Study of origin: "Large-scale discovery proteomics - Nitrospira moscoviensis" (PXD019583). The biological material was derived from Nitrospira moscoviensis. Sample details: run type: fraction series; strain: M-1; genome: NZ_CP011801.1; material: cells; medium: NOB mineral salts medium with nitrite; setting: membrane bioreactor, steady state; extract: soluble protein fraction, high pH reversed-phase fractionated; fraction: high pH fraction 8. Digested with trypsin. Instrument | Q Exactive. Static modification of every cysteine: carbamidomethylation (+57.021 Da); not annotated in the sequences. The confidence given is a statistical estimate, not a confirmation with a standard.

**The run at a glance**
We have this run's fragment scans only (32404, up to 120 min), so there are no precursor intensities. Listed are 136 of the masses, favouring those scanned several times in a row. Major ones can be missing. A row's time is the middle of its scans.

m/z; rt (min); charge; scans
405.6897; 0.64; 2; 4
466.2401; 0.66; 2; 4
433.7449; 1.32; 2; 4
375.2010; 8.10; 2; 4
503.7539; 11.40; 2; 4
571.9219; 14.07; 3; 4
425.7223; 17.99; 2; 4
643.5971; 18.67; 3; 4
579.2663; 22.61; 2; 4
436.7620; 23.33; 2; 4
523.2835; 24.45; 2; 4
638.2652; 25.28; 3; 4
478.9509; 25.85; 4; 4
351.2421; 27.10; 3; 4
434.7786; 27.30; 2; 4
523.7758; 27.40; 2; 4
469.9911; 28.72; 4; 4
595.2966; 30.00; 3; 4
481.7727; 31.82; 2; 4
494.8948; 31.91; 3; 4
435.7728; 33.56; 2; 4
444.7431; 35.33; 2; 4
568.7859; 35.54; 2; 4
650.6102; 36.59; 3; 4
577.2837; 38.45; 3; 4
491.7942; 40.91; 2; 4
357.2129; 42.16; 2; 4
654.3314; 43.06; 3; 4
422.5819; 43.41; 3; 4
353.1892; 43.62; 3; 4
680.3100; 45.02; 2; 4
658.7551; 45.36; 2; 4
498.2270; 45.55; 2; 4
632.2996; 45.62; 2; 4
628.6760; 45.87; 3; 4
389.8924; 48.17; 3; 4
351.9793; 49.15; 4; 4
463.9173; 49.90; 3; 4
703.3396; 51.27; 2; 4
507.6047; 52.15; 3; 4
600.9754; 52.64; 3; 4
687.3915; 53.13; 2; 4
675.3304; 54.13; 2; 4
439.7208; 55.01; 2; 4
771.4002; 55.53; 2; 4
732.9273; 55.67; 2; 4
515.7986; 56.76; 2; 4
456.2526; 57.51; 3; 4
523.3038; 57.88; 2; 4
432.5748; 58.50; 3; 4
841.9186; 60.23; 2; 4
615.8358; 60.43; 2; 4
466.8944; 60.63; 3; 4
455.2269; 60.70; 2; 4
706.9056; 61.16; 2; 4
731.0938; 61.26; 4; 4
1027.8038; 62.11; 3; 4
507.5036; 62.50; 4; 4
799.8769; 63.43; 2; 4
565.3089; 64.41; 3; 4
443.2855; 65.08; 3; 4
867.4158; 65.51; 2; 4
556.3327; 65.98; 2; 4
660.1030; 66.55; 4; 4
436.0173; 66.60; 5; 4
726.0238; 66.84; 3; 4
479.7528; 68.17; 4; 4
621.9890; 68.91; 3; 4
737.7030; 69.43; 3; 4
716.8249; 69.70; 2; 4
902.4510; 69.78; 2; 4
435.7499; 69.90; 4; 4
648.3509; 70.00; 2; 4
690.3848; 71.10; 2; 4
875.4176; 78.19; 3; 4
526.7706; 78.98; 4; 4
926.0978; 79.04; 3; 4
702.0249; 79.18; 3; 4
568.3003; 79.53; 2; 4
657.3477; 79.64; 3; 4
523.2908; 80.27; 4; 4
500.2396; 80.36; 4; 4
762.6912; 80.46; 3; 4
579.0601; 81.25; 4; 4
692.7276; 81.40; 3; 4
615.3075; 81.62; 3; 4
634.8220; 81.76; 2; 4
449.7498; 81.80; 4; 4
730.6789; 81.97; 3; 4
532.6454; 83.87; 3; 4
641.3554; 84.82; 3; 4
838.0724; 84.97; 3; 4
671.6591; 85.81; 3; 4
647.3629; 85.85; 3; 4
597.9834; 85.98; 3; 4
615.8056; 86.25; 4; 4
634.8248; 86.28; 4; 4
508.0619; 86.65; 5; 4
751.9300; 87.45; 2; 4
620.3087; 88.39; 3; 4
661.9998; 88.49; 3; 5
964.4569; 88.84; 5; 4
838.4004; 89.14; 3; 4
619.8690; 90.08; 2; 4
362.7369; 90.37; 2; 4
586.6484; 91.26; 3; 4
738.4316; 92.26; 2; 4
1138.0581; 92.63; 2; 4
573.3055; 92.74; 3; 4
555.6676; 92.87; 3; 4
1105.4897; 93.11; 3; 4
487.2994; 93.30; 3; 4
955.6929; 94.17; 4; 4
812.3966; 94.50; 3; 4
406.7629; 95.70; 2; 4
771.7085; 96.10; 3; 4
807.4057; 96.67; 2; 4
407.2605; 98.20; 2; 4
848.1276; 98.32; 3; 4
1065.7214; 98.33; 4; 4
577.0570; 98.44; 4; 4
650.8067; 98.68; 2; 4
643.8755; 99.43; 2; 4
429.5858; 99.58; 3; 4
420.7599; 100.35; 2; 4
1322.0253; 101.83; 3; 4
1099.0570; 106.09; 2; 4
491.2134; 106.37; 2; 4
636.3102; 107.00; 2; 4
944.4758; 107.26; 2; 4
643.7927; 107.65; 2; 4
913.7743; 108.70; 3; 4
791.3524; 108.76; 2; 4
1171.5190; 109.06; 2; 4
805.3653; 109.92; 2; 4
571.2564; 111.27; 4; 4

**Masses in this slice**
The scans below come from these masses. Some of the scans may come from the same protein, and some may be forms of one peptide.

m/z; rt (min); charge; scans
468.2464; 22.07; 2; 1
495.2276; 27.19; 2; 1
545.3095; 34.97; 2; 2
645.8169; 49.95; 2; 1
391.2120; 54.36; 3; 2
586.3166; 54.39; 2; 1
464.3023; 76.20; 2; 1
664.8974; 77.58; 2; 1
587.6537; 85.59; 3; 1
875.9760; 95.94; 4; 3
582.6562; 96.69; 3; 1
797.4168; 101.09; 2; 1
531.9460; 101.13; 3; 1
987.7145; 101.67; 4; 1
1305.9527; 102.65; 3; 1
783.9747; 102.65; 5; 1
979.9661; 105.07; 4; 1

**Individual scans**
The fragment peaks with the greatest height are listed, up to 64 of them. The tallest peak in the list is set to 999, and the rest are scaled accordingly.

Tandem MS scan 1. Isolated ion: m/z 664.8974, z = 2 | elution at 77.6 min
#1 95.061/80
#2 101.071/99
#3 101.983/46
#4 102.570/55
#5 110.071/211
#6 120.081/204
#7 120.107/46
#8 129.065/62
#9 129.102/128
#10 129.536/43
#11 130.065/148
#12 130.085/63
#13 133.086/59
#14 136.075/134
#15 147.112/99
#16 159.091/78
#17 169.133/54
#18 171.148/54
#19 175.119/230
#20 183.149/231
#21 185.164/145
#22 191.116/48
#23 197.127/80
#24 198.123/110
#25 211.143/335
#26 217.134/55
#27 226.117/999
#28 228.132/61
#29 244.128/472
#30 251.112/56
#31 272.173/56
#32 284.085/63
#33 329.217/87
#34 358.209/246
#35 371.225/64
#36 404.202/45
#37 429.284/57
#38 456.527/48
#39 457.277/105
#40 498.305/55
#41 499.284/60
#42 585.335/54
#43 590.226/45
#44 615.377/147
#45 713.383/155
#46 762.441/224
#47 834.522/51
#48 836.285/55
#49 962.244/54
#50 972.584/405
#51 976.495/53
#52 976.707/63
Identified fragments:
147.112 → y1 +K
615.377 → y5
762.441 → y6 +F
972.584 → y8 +PL
244.128 → b3 +GSV
129.102 → y1-H2O
130.085 → y1-NH3
371.225 → y3-NH3
498.305 → y4-H2O
499.284 → y4-NH3
226.117 → b3-H2O
183.149 → int(IP-CO)
211.143 → int(IP)
228.132 → int(VQ)
358.209 → int(PLF)
457.277 → int(PLFV)
585.335 → int(PLFVQ)
101.071 → imm(Q)
120.081 → imm(F)
Putative IDs:
1) GSVIPLFVQQIK: 0.90
Source protein: UDP-glucose 4-epimerase (capD, A0A0K2GG11)

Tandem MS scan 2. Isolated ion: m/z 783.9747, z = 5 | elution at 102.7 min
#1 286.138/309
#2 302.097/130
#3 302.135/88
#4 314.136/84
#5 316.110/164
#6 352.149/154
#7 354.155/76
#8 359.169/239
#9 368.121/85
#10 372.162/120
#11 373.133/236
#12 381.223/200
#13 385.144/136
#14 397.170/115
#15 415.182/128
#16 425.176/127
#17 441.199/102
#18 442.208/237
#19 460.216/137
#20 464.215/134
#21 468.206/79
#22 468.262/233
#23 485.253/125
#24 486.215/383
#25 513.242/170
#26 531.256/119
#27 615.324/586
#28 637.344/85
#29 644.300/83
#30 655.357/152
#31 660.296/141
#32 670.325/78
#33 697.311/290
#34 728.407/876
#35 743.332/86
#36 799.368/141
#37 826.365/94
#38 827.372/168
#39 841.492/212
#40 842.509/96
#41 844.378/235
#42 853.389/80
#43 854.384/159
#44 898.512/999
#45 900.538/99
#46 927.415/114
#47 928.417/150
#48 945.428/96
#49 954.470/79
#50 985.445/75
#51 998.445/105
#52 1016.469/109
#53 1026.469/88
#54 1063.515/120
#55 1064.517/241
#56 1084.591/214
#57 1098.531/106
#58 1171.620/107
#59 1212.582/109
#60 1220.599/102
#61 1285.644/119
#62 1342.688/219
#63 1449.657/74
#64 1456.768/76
Identified fragments:
381.223 → y3 +HPK
468.262 → y4 +S
615.324 → y5 +F
728.407 → y6 +L
841.492 → y7 +I
898.512 → y8 +G
1084.591 → y9 +W
1171.620 → y10 +S
1342.688 → y12 +GN
954.470 → y16 2+
1220.599 → y21 2+
286.138 → b3 +LGD
415.182 → b4 +E
486.215 → b5 +A
697.311 → b7 +PN
844.378 → b8 +F
945.428 → b9 +T
1016.469 → b10 +A
397.170 → b4-H2O
468.206 → b5-H2O
826.365 → b8-H2O
927.415 → b9-H2O
998.445 → b10-H2O
302.097 → int(GDE)
302.135 → int(TAE)
316.110 → int(DEA)
354.155 → int(FSH-H2O)
359.169 → int(PNF)
372.162 → int(FSH)
373.133 → int(GDEA)
460.216 → int(PNFT)
531.256 → int(PNFTA)
660.296 → int(PNFTAE)
Putative IDs:
1) LGDEAPNFTAETTEGTINFHEWLGNSWGILFSHPK: 0.99
Source protein: Peroxiredoxin (bcp3, A0A0K2GCR5)

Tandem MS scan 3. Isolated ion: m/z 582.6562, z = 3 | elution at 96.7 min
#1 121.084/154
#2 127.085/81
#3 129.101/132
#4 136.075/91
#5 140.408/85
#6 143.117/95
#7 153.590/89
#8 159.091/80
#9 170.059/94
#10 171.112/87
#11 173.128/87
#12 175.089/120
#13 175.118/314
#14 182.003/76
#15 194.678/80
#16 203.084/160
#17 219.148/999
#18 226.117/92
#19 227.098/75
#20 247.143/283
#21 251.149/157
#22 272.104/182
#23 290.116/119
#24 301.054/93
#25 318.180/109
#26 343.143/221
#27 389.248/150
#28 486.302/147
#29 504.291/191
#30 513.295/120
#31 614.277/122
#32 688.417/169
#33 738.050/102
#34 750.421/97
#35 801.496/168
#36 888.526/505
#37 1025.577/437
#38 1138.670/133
Identified fragments:
175.118 → y1 +R
389.248 → y3 +LT
688.417 → y5 +WI
801.496 → y6 +L
888.526 → y7 +S
1025.577 → y8 +H
513.295 → y8 2+
1138.670 → y9 +L
247.143 → b2 +FV
318.180 → b3 +A
504.291 → y8-H2O 2+
219.148 → a2
143.117 → int(VA-CO)
171.112 → int(VA)
175.089 → int(AM-CO)
203.084 → int(AM)
251.149 → int(LH)
272.104 → int(AMS-H2O)
290.116 → int(AMS)
159.091 → imm(W)
Putative IDs:
1) FVAMSALHSLWILTR as its M+1 isotope: 0.99
Source protein: HEAT repeat domain-containing protein (NITMOv2_2409, A0A0K2GD76)

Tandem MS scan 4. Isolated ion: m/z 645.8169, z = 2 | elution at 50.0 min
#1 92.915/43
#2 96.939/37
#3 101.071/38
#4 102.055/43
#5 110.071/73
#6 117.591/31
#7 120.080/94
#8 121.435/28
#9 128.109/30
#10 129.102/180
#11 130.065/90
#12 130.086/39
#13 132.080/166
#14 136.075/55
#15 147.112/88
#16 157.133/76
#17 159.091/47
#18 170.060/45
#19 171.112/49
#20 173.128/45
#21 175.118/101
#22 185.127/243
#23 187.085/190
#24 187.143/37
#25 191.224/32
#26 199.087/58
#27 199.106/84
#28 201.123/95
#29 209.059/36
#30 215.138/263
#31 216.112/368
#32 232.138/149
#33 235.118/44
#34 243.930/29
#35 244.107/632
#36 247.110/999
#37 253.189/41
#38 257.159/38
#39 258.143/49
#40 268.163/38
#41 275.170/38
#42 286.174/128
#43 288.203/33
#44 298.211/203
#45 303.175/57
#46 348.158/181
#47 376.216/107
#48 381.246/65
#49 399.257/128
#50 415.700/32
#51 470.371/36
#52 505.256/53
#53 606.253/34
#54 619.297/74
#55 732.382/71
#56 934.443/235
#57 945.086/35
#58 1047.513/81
Identified fragments:
147.112 → y1 +K
275.170 → y2 +Q
376.216 → y3 +T
505.256 → y4 +E
619.297 → y5 +N
732.382 → y6 +I
934.443 → y8 +SD
1047.513 → y9 +I
244.107 → b2 +GW
129.102 → y1-H2O
130.086 → y1-NH3
257.159 → y2-H2O
258.143 → y2-NH3
415.700 → y7-NH3 2+
216.112 → a2
101.071 → imm(Q)
102.055 → imm(E)
159.091 → imm(W)
Putative IDs:
1) GWISDINETQK: 0.98
Source protein: Peroxiredoxin (bcp3, A0A0K2GCR5)

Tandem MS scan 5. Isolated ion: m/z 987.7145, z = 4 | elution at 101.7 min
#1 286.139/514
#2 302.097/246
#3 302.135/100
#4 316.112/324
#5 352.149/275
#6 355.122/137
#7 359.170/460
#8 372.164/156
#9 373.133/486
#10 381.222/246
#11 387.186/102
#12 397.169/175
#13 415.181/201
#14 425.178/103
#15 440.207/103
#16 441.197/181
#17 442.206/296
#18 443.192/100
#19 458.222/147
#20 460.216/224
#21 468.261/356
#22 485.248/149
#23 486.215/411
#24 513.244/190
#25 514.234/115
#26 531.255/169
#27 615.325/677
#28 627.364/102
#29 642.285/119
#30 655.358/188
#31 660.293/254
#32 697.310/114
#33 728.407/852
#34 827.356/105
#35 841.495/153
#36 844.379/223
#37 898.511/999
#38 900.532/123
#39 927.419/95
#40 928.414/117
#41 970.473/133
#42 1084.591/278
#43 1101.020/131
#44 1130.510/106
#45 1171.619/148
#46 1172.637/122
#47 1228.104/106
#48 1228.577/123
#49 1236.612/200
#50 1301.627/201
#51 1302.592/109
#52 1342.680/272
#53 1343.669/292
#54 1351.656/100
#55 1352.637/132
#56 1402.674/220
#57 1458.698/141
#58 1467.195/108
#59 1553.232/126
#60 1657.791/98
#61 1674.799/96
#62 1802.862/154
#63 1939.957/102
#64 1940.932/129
Relative to scan 2, this peptide measures about 31.99 Da heavier. Recurring here: scan 2's y4, y5, y6, y7, y8, y9, y10 and y12. Moved by the same mass, divided by the ion's charge: that scan's y16 2+ to 970.473, y21 2+ to 1236.612.
Identified fragments:
381.222 → y3 +HPK
468.261 → y4 +S
615.325 → y5 +F
728.407 → y6 +L
841.495 → y7 +I
898.511 → y8 +G
1084.591 → y9 +W
1171.619 → y10 +S
1342.680 → y12 +GN
1802.862 → y15 +EW[Dioxidation]L
1939.957 → y16 +H
970.473 → y16 2+
1101.020 → y18 2+ +NF
1236.612 → y21 2+ +GTI
1351.656 → y23 2+ +TE
286.139 → b3 +LGD
415.181 → b4 +E
486.215 → b5 +A
697.310 → b7 +PN
844.379 → b8 +F
1228.104 → y21-NH3 2+
1674.799 → y29-NH3 2+
397.169 → b4-H2O
827.356 → b8-NH3
927.419 → b9-H2O
928.414 → b9-NH3
387.186 → a4
458.222 → a5
302.097 → int(GDE)
302.135 → int(TAE)
316.112 → int(DEA)
359.170 → int(PNF)
372.164 → int(FSH)
373.133 → int(GDEA)
460.216 → int(PNFT)
485.248 → int(LFSH)
531.255 → int(PNFTA)
660.293 → int(PNFTAE)
Putative IDs:
1) LGDEAPNFTAETTEGTINFHEW[Dioxidation]LGNSWGILFSHPK: 0.85
2) something unlisted: 0.15
Source protein: Peroxiredoxin (bcp3, A0A0K2GCR5)

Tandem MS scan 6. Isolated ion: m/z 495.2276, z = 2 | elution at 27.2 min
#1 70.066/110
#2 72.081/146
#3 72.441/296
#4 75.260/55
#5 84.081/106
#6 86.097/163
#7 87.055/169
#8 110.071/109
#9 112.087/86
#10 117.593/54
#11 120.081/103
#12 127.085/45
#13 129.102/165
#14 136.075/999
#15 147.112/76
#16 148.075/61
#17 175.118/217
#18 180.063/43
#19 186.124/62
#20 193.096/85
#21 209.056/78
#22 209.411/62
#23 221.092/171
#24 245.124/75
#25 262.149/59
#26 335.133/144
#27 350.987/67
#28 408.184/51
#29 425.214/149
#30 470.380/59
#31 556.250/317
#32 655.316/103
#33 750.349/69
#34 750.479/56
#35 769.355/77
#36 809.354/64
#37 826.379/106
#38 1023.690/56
Identified fragments:
175.118 → y1 +R
262.149 → y2 +S
425.214 → y3 +Y
556.250 → y4 +M
655.316 → y5 +V
769.355 → y6 +N
826.379 → y7 +G
221.092 → b2 +YG
335.133 → b3 +N
245.124 → y2-NH3
408.184 → y3-NH3
809.354 → y7-NH3
193.096 → a2
72.081 → imm(V)
87.055 → imm(N)
112.087 → imm(R-NH3)
136.075 → imm(Y)
Putative IDs:
1) YGNVMYSR: 0.99
Source protein: UDP-glucose 4-epimerase (capD, A0A0K2GG11)

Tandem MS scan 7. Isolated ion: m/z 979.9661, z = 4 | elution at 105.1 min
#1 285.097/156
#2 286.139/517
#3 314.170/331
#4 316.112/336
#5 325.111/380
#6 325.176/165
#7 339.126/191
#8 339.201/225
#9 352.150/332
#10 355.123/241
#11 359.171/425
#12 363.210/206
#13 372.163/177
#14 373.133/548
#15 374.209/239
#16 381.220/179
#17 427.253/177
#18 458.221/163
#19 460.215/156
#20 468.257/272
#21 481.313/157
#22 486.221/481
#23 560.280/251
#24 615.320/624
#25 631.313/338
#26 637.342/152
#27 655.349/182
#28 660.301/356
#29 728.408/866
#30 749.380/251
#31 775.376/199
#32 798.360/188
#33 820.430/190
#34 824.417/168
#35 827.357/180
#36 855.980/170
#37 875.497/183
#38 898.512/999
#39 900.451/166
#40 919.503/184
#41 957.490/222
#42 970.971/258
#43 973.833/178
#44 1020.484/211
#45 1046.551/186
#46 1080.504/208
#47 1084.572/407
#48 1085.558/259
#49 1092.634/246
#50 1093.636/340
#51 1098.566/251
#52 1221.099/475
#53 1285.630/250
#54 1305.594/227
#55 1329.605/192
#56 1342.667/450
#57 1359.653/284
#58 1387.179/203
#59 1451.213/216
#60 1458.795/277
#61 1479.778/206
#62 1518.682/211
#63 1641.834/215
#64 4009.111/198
Against scan 2, this peptide measures about 1.00 Da heavier. Shared peaks include that scan's b3, b5, y3, y4, y5, y6, y8 and y12. Moved by the same mass, divided by the ion's charge: that scan's y21 2+ to 1221.099.
Identified fragments:
381.220 → y3 +HPK
468.257 → y4 +S
615.320 → y5 +F
728.408 → y6 +L
898.512 → y8 +GI
1342.667 → y12
1641.834 → y14 +WL
1221.099 → y21 2+
1285.630 → y22 2+ +E
1451.213 → y25 2+ +ETT
286.139 → b3 +LGD
486.221 → b5 +EA
363.210 → y3-H2O
827.357 → b8-NH3
1329.605 → b13-H2O
458.221 → a5
316.112 → int(DEA)
359.171 → int(PNF)
372.163 → int(FSH)
373.133 → int(GDEA)
460.215 → int(PNFT)
660.301 → int(PNFTAE)
Putative IDs:
1) LGDEAPNFTAETTEGTIN[Deamidated]FHEWLGNSWGILFSHPK: 0.75
2) something unlisted: 0.25
Source protein: Peroxiredoxin (bcp3, A0A0K2GCR5), if the peptide is right

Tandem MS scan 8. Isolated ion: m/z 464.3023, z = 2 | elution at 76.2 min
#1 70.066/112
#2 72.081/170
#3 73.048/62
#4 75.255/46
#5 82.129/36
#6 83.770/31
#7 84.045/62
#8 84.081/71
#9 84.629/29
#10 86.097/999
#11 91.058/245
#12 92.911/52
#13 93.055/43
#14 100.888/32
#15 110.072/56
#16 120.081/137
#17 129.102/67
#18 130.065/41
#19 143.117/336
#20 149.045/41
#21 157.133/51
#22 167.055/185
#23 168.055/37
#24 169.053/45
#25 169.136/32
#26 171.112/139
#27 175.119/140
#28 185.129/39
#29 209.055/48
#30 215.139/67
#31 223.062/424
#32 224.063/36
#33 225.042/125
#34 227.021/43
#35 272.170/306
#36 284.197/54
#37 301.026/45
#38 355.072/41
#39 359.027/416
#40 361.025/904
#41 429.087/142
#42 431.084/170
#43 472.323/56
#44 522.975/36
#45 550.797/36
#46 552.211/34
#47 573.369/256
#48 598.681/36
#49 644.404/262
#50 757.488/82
Identified fragments:
175.119 → y1 +R
472.323 → y4 +LLA
573.369 → y5 +T
644.404 → y6 +A
757.488 → y7 +L
171.112 → b2 +GL
284.197 → b3 +L
143.117 → a2
86.097 → imm(L/I)
Putative IDs:
1) GLLATLLAR: 0.99
Source protein: Two-component response regulator (NITMOv2_3264, A0A0K2GFM9)

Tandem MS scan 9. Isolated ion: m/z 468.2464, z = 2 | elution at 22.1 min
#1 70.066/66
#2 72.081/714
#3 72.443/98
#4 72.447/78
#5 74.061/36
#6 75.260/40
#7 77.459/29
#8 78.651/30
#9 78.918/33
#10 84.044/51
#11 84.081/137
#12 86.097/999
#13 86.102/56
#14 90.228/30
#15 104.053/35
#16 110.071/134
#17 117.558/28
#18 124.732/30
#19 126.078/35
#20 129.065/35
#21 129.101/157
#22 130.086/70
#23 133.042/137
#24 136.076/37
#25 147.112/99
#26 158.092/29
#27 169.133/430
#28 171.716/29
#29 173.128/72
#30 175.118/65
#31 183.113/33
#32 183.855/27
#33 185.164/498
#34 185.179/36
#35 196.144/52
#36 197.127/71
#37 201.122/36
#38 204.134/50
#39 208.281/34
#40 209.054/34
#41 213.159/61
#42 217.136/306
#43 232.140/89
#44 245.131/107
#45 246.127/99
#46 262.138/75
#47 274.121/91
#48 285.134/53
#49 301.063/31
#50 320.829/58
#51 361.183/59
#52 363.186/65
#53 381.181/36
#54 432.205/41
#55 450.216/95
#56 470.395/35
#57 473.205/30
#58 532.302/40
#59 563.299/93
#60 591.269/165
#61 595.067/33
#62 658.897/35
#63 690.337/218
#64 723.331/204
Identified fragments:
147.112 → y1 +K
262.138 → y2 +D
363.186 → y3 +T
450.216 → y4 +S
563.299 → y5 +L
723.331 → y6 +C
213.159 → b2 +VI
129.101 → y1-H2O
130.086 → y1-NH3
432.205 → y4-H2O
185.164 → a2
173.128 → int(LS-CO)
183.113 → int(LS-H2O)
201.122 → int(LS)
246.127 → int(IC-CO)
274.121 → int(IC)
72.081 → imm(V)
74.061 → imm(T)
84.081 → imm(K-NH3)
86.097 → imm(L/I)
133.042 → imm(C(cam))
Putative IDs:
1) VICLSTDK: 0.99
Source protein: UDP-glucose 4-epimerase (capD, A0A0K2GG11)

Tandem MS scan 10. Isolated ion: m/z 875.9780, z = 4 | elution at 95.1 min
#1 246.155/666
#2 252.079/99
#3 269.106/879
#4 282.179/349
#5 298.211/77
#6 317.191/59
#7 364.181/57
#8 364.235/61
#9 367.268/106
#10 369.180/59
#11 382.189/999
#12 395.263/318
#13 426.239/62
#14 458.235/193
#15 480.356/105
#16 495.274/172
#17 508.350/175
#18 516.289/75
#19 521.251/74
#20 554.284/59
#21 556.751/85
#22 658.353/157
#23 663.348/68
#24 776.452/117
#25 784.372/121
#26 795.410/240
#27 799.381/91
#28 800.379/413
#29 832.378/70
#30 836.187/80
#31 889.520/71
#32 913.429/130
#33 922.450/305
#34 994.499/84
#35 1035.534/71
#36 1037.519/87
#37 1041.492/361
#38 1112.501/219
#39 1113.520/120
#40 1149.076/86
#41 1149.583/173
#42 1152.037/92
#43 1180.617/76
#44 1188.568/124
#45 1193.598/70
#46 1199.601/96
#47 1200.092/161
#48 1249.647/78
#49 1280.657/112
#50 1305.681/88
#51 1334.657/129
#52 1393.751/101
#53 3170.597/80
Identified fragments: no assignments
Putative IDs: unassigned
A peptide near this m/z would explain some peaks: MHLIPLALLVTPNVHEAQQLSGVEIHSLPDAR (4+, m/z 875.47): y2 246.155, b2 269.106, b3 382.189, y4 458.235, b4 495.274, y6 658.353, b7 776.452, y7 795.410, y12 1280.657, y13 1393.751

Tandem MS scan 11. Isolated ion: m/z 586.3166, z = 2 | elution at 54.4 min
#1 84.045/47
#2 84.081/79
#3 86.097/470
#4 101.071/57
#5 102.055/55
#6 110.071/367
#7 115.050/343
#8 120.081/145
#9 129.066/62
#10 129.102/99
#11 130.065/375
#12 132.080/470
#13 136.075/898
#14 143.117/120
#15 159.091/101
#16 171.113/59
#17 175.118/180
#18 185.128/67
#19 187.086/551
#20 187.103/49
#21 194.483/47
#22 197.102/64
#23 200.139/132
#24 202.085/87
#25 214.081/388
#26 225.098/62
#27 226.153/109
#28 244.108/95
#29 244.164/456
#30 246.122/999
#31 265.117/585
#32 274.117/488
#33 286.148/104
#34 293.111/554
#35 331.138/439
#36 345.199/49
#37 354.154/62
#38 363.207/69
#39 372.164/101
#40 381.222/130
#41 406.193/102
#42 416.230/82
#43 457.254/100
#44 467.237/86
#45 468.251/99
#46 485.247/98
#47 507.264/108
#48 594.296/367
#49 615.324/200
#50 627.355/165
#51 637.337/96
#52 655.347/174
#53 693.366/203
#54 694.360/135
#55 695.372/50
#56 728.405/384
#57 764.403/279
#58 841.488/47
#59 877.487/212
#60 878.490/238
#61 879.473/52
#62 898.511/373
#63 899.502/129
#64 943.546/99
Compared with scan 2, this peptide measures about 2744.22 Da lighter. Recurring here: that scan's y3, y4, y5, y6, y7 and y8.
Identified fragments:
244.164 → y2 +PK
381.222 → y3 +H
468.251 → y4 +S
615.324 → y5 +F
728.405 → y6 +L
841.488 → y7 +I
898.511 → y8 +G
274.117 → b2 +SW
331.138 → b3 +G
129.102 → y1-H2O
226.153 → y2-H2O
246.122 → a2
354.154 → int(FSH-H2O)
372.164 → int(FSH)
485.247 → int(LFSH)
84.081 → imm(K-NH3)
86.097 → imm(L/I)
110.071 → imm(H)
120.081 → imm(F)
159.091 → imm(W)
Putative IDs:
1) SWGILFSHPK: 0.99
Source protein: Peroxiredoxin (bcp3, A0A0K2GCR5)

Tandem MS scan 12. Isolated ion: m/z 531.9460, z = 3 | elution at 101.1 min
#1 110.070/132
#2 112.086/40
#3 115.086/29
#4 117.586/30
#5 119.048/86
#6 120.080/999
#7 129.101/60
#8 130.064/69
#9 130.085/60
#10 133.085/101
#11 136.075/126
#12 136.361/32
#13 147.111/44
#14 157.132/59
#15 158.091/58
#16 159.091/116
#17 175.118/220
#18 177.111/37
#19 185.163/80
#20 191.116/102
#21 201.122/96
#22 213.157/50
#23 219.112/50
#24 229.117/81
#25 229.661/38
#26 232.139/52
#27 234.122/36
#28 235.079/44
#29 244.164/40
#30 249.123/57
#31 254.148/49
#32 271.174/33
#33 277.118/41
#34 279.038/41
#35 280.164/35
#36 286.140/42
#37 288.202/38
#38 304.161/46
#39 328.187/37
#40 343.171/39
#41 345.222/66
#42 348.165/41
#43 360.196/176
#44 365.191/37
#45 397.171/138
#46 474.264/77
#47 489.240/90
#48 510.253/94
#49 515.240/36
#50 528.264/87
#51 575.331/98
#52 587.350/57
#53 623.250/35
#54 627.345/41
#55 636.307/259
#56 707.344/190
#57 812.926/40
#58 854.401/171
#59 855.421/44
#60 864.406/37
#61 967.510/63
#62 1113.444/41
Identified fragments:
175.118 → y1 +R
232.139 → y2 +G
360.196 → y3 +Q
489.240 → y4 +E
636.307 → y5 +F
707.344 → y6 +A
528.264 → b5
158.091 → y1-NH3
343.171 → y3-NH3
397.171 → b4-H2O
510.253 → b5-H2O
185.163 → int(LV-CO)
191.116 → int(FA-CO)
201.122 → int(DL-CO)
213.157 → int(LV)
219.112 → int(FA)
229.117 → int(DL)
249.123 → int(FE-CO)
277.118 → int(FE)
286.140 → int(AVD)
328.187 → int(VDL)
112.086 → imm(R-NH3)
120.080 → imm(F)
Putative IDs:
1) EAVDLVLFAFEQGR: 0.99
Source protein: UDP-glucose 4-epimerase (capD, A0A0K2GG11)

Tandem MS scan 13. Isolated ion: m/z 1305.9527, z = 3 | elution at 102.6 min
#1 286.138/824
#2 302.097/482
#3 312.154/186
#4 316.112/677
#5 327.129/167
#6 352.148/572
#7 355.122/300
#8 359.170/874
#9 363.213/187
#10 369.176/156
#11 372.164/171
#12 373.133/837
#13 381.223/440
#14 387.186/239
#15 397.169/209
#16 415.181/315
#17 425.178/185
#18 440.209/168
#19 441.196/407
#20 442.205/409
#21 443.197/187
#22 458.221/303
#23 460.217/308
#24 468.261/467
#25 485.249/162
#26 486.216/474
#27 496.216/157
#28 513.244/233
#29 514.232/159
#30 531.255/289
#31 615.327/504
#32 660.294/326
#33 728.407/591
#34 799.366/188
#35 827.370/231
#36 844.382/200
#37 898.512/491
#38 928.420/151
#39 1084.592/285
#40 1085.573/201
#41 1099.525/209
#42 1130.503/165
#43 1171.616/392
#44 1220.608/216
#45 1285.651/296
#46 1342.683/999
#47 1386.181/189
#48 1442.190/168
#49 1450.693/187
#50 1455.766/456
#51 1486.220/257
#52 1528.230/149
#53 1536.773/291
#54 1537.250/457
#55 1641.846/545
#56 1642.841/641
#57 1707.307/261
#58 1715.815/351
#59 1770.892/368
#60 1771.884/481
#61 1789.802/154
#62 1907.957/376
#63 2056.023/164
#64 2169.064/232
Same neutral mass as scan 2, at another charge and at about the same time. Shared peaks include that scan's y4, y5, y6, y8, y9, y10, y12 and y21 2+.
Identified fragments:
381.223 → y3 +HPK
468.261 → y4 +S
615.327 → y5 +F
728.407 → y6 +L
898.512 → y8 +GI
1084.592 → y9 +W
1171.616 → y10 +S
1285.651 → y11 +N
1342.683 → y12 +G
1455.766 → y13 +L
1641.846 → y14 +W
1770.892 → y15 +E
1907.957 → y16 +H
2169.064 → y18 +NF
1220.608 → y21 2+ +GTI
1386.181 → y24 2+ +TTE
1450.693 → y25 2+ +E
1486.220 → y26 2+ +A
1715.815 → y30 2+
286.138 → b3 +LGD
415.181 → b4 +E
486.216 → b5 +A
844.382 → b8 +PNF
363.213 → y3-H2O
1442.190 → y25-NH3 2+
1528.230 → y27-NH3 2+
1707.307 → y30-NH3 2+
397.169 → b4-H2O
387.186 → a4
458.221 → a5
302.097 → int(GDE)
316.112 → int(DEA)
359.170 → int(PNF)
372.164 → int(FSH)
373.133 → int(GDEA)
460.217 → int(PNFT)
485.249 → int(LFSH)
531.255 → int(PNFTA)
660.294 → int(PNFTAE)
1642.841 → y14 M+1
1771.884 → y15 M+1
Putative IDs:
1) LGDEAPNFTAETTEGTINFHEWLGNSWGILFSHPK: 0.99
Source protein: Peroxiredoxin (bcp3, A0A0K2GCR5)

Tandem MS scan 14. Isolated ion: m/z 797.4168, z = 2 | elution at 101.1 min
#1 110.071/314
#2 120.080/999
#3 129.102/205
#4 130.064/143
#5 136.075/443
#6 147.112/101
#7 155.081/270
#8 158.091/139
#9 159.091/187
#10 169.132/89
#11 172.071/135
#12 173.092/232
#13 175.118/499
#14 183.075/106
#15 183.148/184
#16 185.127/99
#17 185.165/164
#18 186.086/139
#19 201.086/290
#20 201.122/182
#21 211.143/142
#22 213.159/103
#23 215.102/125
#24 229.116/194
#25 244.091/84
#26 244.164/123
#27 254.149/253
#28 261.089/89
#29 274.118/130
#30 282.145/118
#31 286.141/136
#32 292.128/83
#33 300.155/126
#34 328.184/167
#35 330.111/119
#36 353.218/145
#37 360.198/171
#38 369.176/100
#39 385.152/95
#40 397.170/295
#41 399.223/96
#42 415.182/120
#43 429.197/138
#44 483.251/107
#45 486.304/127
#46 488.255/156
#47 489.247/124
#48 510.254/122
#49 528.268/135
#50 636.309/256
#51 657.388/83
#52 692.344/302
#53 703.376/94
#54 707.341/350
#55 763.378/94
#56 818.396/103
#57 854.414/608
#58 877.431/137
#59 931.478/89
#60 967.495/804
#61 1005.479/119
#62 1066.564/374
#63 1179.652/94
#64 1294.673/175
The same neutral mass as scan 12, at another charge and at about the same time. The peaks in common include that scan's b5, y1, y3, y4, y5 and y6.
Identified fragments:
175.118 → y1 +R
360.198 → y3 +QG
489.247 → y4 +E
636.309 → y5 +F
707.341 → y6 +A
854.414 → y7 +F
967.495 → y8 +L
1066.564 → y9 +V
1179.652 → y10 +L
1294.673 → y11 +D
201.086 → b2 +EA
300.155 → b3 +V
415.182 → b4 +D
528.268 → b5 +L
158.091 → y1-NH3
183.075 → b2-H2O
282.145 → b3-H2O
397.170 → b4-H2O
510.254 → b5-H2O
173.092 → a2
185.165 → int(LV-CO)
186.086 → int(QG)
201.122 → int(DL-CO)
213.159 → int(LV)
215.102 → int(VD)
229.116 → int(DL)
286.141 → int(AVD)
328.184 → int(VDL)
399.223 → int(AVDL)
120.080 → imm(F)
Putative IDs:
1) EAVDLVLFAFEQGR: 0.99
Source protein: UDP-glucose 4-epimerase (capD, A0A0K2GG11)

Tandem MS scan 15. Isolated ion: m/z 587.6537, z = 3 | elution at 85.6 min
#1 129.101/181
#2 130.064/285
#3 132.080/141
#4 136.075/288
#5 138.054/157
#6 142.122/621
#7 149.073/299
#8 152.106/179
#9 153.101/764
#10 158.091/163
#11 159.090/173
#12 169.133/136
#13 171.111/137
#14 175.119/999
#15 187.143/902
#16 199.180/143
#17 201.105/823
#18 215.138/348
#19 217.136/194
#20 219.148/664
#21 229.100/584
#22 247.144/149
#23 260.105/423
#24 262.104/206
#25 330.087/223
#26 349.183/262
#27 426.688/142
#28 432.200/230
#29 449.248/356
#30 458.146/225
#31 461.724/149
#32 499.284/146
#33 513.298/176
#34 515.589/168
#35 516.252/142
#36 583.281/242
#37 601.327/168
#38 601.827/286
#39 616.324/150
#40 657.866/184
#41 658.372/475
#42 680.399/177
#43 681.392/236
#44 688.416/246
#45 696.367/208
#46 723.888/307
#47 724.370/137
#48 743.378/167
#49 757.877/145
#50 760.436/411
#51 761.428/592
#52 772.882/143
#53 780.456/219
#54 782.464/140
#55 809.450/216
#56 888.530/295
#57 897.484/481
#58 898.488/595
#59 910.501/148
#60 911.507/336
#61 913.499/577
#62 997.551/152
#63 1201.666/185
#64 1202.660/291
Identified fragments:
175.119 → y1 +R
688.416 → y5
888.530 → y7 +SL
513.298 → y8 2+ +H
247.144 → b2 +FV
158.091 → y1-NH3
219.148 → a2
159.090 → imm(W)
Putative IDs:
1) FVAM[Oxidation]SALHSLWILTR: 0.90
Source protein: HEAT repeat domain-containing protein (NITMOv2_2409, A0A0K2GD76)

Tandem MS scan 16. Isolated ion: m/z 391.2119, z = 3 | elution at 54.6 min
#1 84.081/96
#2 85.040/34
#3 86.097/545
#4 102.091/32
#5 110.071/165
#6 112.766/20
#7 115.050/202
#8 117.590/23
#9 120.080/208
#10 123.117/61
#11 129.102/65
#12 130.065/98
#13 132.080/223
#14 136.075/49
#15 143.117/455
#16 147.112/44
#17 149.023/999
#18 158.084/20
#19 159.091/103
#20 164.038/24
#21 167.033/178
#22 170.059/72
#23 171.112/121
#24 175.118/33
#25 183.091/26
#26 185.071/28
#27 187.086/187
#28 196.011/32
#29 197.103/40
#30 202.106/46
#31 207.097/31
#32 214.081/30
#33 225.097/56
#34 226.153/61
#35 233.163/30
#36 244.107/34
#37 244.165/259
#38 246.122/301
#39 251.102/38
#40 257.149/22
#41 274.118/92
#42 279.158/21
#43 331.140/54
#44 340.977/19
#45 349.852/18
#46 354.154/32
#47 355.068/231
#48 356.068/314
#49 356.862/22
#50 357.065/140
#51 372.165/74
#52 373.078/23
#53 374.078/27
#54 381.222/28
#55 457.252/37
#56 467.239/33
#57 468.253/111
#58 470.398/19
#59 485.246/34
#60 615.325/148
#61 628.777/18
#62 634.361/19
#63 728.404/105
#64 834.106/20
Same neutral mass as scan 11, at another charge and at about the same time. The peaks in common include scan 11's b2, b3, y2, y3, y4, y5 and y6.
Identified fragments:
147.112 → y1 +K
244.165 → y2 +P
381.222 → y3 +H
468.253 → y4 +S
615.325 → y5 +F
728.404 → y6 +L
274.118 → b2 +SW
331.140 → b3 +G
129.102 → y1-H2O
226.153 → y2-H2O
246.122 → a2
354.154 → int(FSH-H2O)
372.165 → int(FSH)
485.246 → int(LFSH)
84.081 → imm(K-NH3)
86.097 → imm(L/I)
110.071 → imm(H)
120.080 → imm(F)
159.091 → imm(W)
Putative IDs:
1) SWGILFSHPK: 0.98
Source protein: Peroxiredoxin (bcp3, A0A0K2GCR5)

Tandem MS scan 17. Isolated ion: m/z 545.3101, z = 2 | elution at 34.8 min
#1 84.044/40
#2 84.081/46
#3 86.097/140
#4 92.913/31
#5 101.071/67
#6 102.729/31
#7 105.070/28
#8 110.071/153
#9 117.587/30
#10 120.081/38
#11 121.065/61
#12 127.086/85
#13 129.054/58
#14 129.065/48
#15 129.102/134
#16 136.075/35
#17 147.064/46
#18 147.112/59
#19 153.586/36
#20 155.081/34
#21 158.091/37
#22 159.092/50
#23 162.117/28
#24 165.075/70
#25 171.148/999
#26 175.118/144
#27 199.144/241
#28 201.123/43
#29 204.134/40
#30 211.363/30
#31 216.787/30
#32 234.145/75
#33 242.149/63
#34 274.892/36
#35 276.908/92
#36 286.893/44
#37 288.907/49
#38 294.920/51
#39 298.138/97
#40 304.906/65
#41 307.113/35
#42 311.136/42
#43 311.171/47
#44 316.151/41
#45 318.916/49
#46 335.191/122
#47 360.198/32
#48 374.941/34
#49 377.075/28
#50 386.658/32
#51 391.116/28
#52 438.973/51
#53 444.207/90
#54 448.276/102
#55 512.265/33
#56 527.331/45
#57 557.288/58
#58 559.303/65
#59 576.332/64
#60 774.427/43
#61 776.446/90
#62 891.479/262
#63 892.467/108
Identified fragments:
147.112 → y1 +K
234.145 → y2 +S
335.191 → y3 +T
448.276 → y4 +L
576.332 → y5 +Q
776.446 → y7 +SL
891.479 → y8 +D
199.144 → b2 +VV
129.102 → y1-H2O
559.303 → y5-NH3
171.148 → a2
201.123 → int(SL)
242.149 → int(LQ)
298.138 → int(DSL-H2O)
316.151 → int(DSL)
444.207 → int(DSLQ)
84.044 → imm(Q-NH3)
84.081 → imm(K-NH3)
86.097 → imm(L/I)
101.071 → imm(Q)
Putative IDs:
1) VVDSLQLTSK: 0.99
Source protein: Peroxiredoxin (bcp3, A0A0K2GCR5)

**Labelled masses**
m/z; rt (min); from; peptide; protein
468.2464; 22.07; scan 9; VICLSTDK; capD
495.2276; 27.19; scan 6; YGNVMYSR; capD
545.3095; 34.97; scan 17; VVDSLQLTSK; bcp3
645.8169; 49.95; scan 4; GWISDINETQK; bcp3
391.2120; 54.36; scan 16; SWGILFSHPK; bcp3
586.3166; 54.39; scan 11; SWGILFSHPK; bcp3
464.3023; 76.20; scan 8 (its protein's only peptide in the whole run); GLLATLLAR; Two-component response regulator (A0A0K2GFM9) (rests on one peptide)
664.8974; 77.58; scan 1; GSVIPLFVQQIK; capD
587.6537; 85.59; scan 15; FVAM[Oxidation]SALHSLWILTR; HEAT repeat domain-containing protein (A0A0K2GD76)
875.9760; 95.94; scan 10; no label; -
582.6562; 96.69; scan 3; FVAMSALHSLWILTR as its M+1 isotope; HEAT repeat domain-containing protein (A0A0K2GD76)
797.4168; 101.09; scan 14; EAVDLVLFAFEQGR; capD
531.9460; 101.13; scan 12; EAVDLVLFAFEQGR; capD
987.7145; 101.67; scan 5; LGDEAPNFTAETTEGTINFHEW[Dioxidation]LGNSWGILFSHPK; bcp3
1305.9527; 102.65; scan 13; LGDEAPNFTAETTEGTINFHEWLGNSWGILFSHPK; bcp3
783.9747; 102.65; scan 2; LGDEAPNFTAETTEGTINFHEWLGNSWGILFSHPK; bcp3
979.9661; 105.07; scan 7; LGDEAPNFTAETTEGTIN[Deamidated]FHEWLGNSWGILFSHPK (uncertain); bcp3, if the peptide is right

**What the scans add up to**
- Scans 1, 6, 9, 12 and 14: 4 peptides of UDP-glucose 4-epimerase (capD, A0A0K2GG11). These scans cover residues 122-129, 167-186 and 207-220 of its 341 residues.
- Scans 2, 4, 5, 11, 13, 16 and 17: 4 peptides of Peroxiredoxin (bcp3, A0A0K2GCR5). These scans cover residues 5-39, 79-89 and 153-162 of its 211 residues. Scan 7 may belong here too.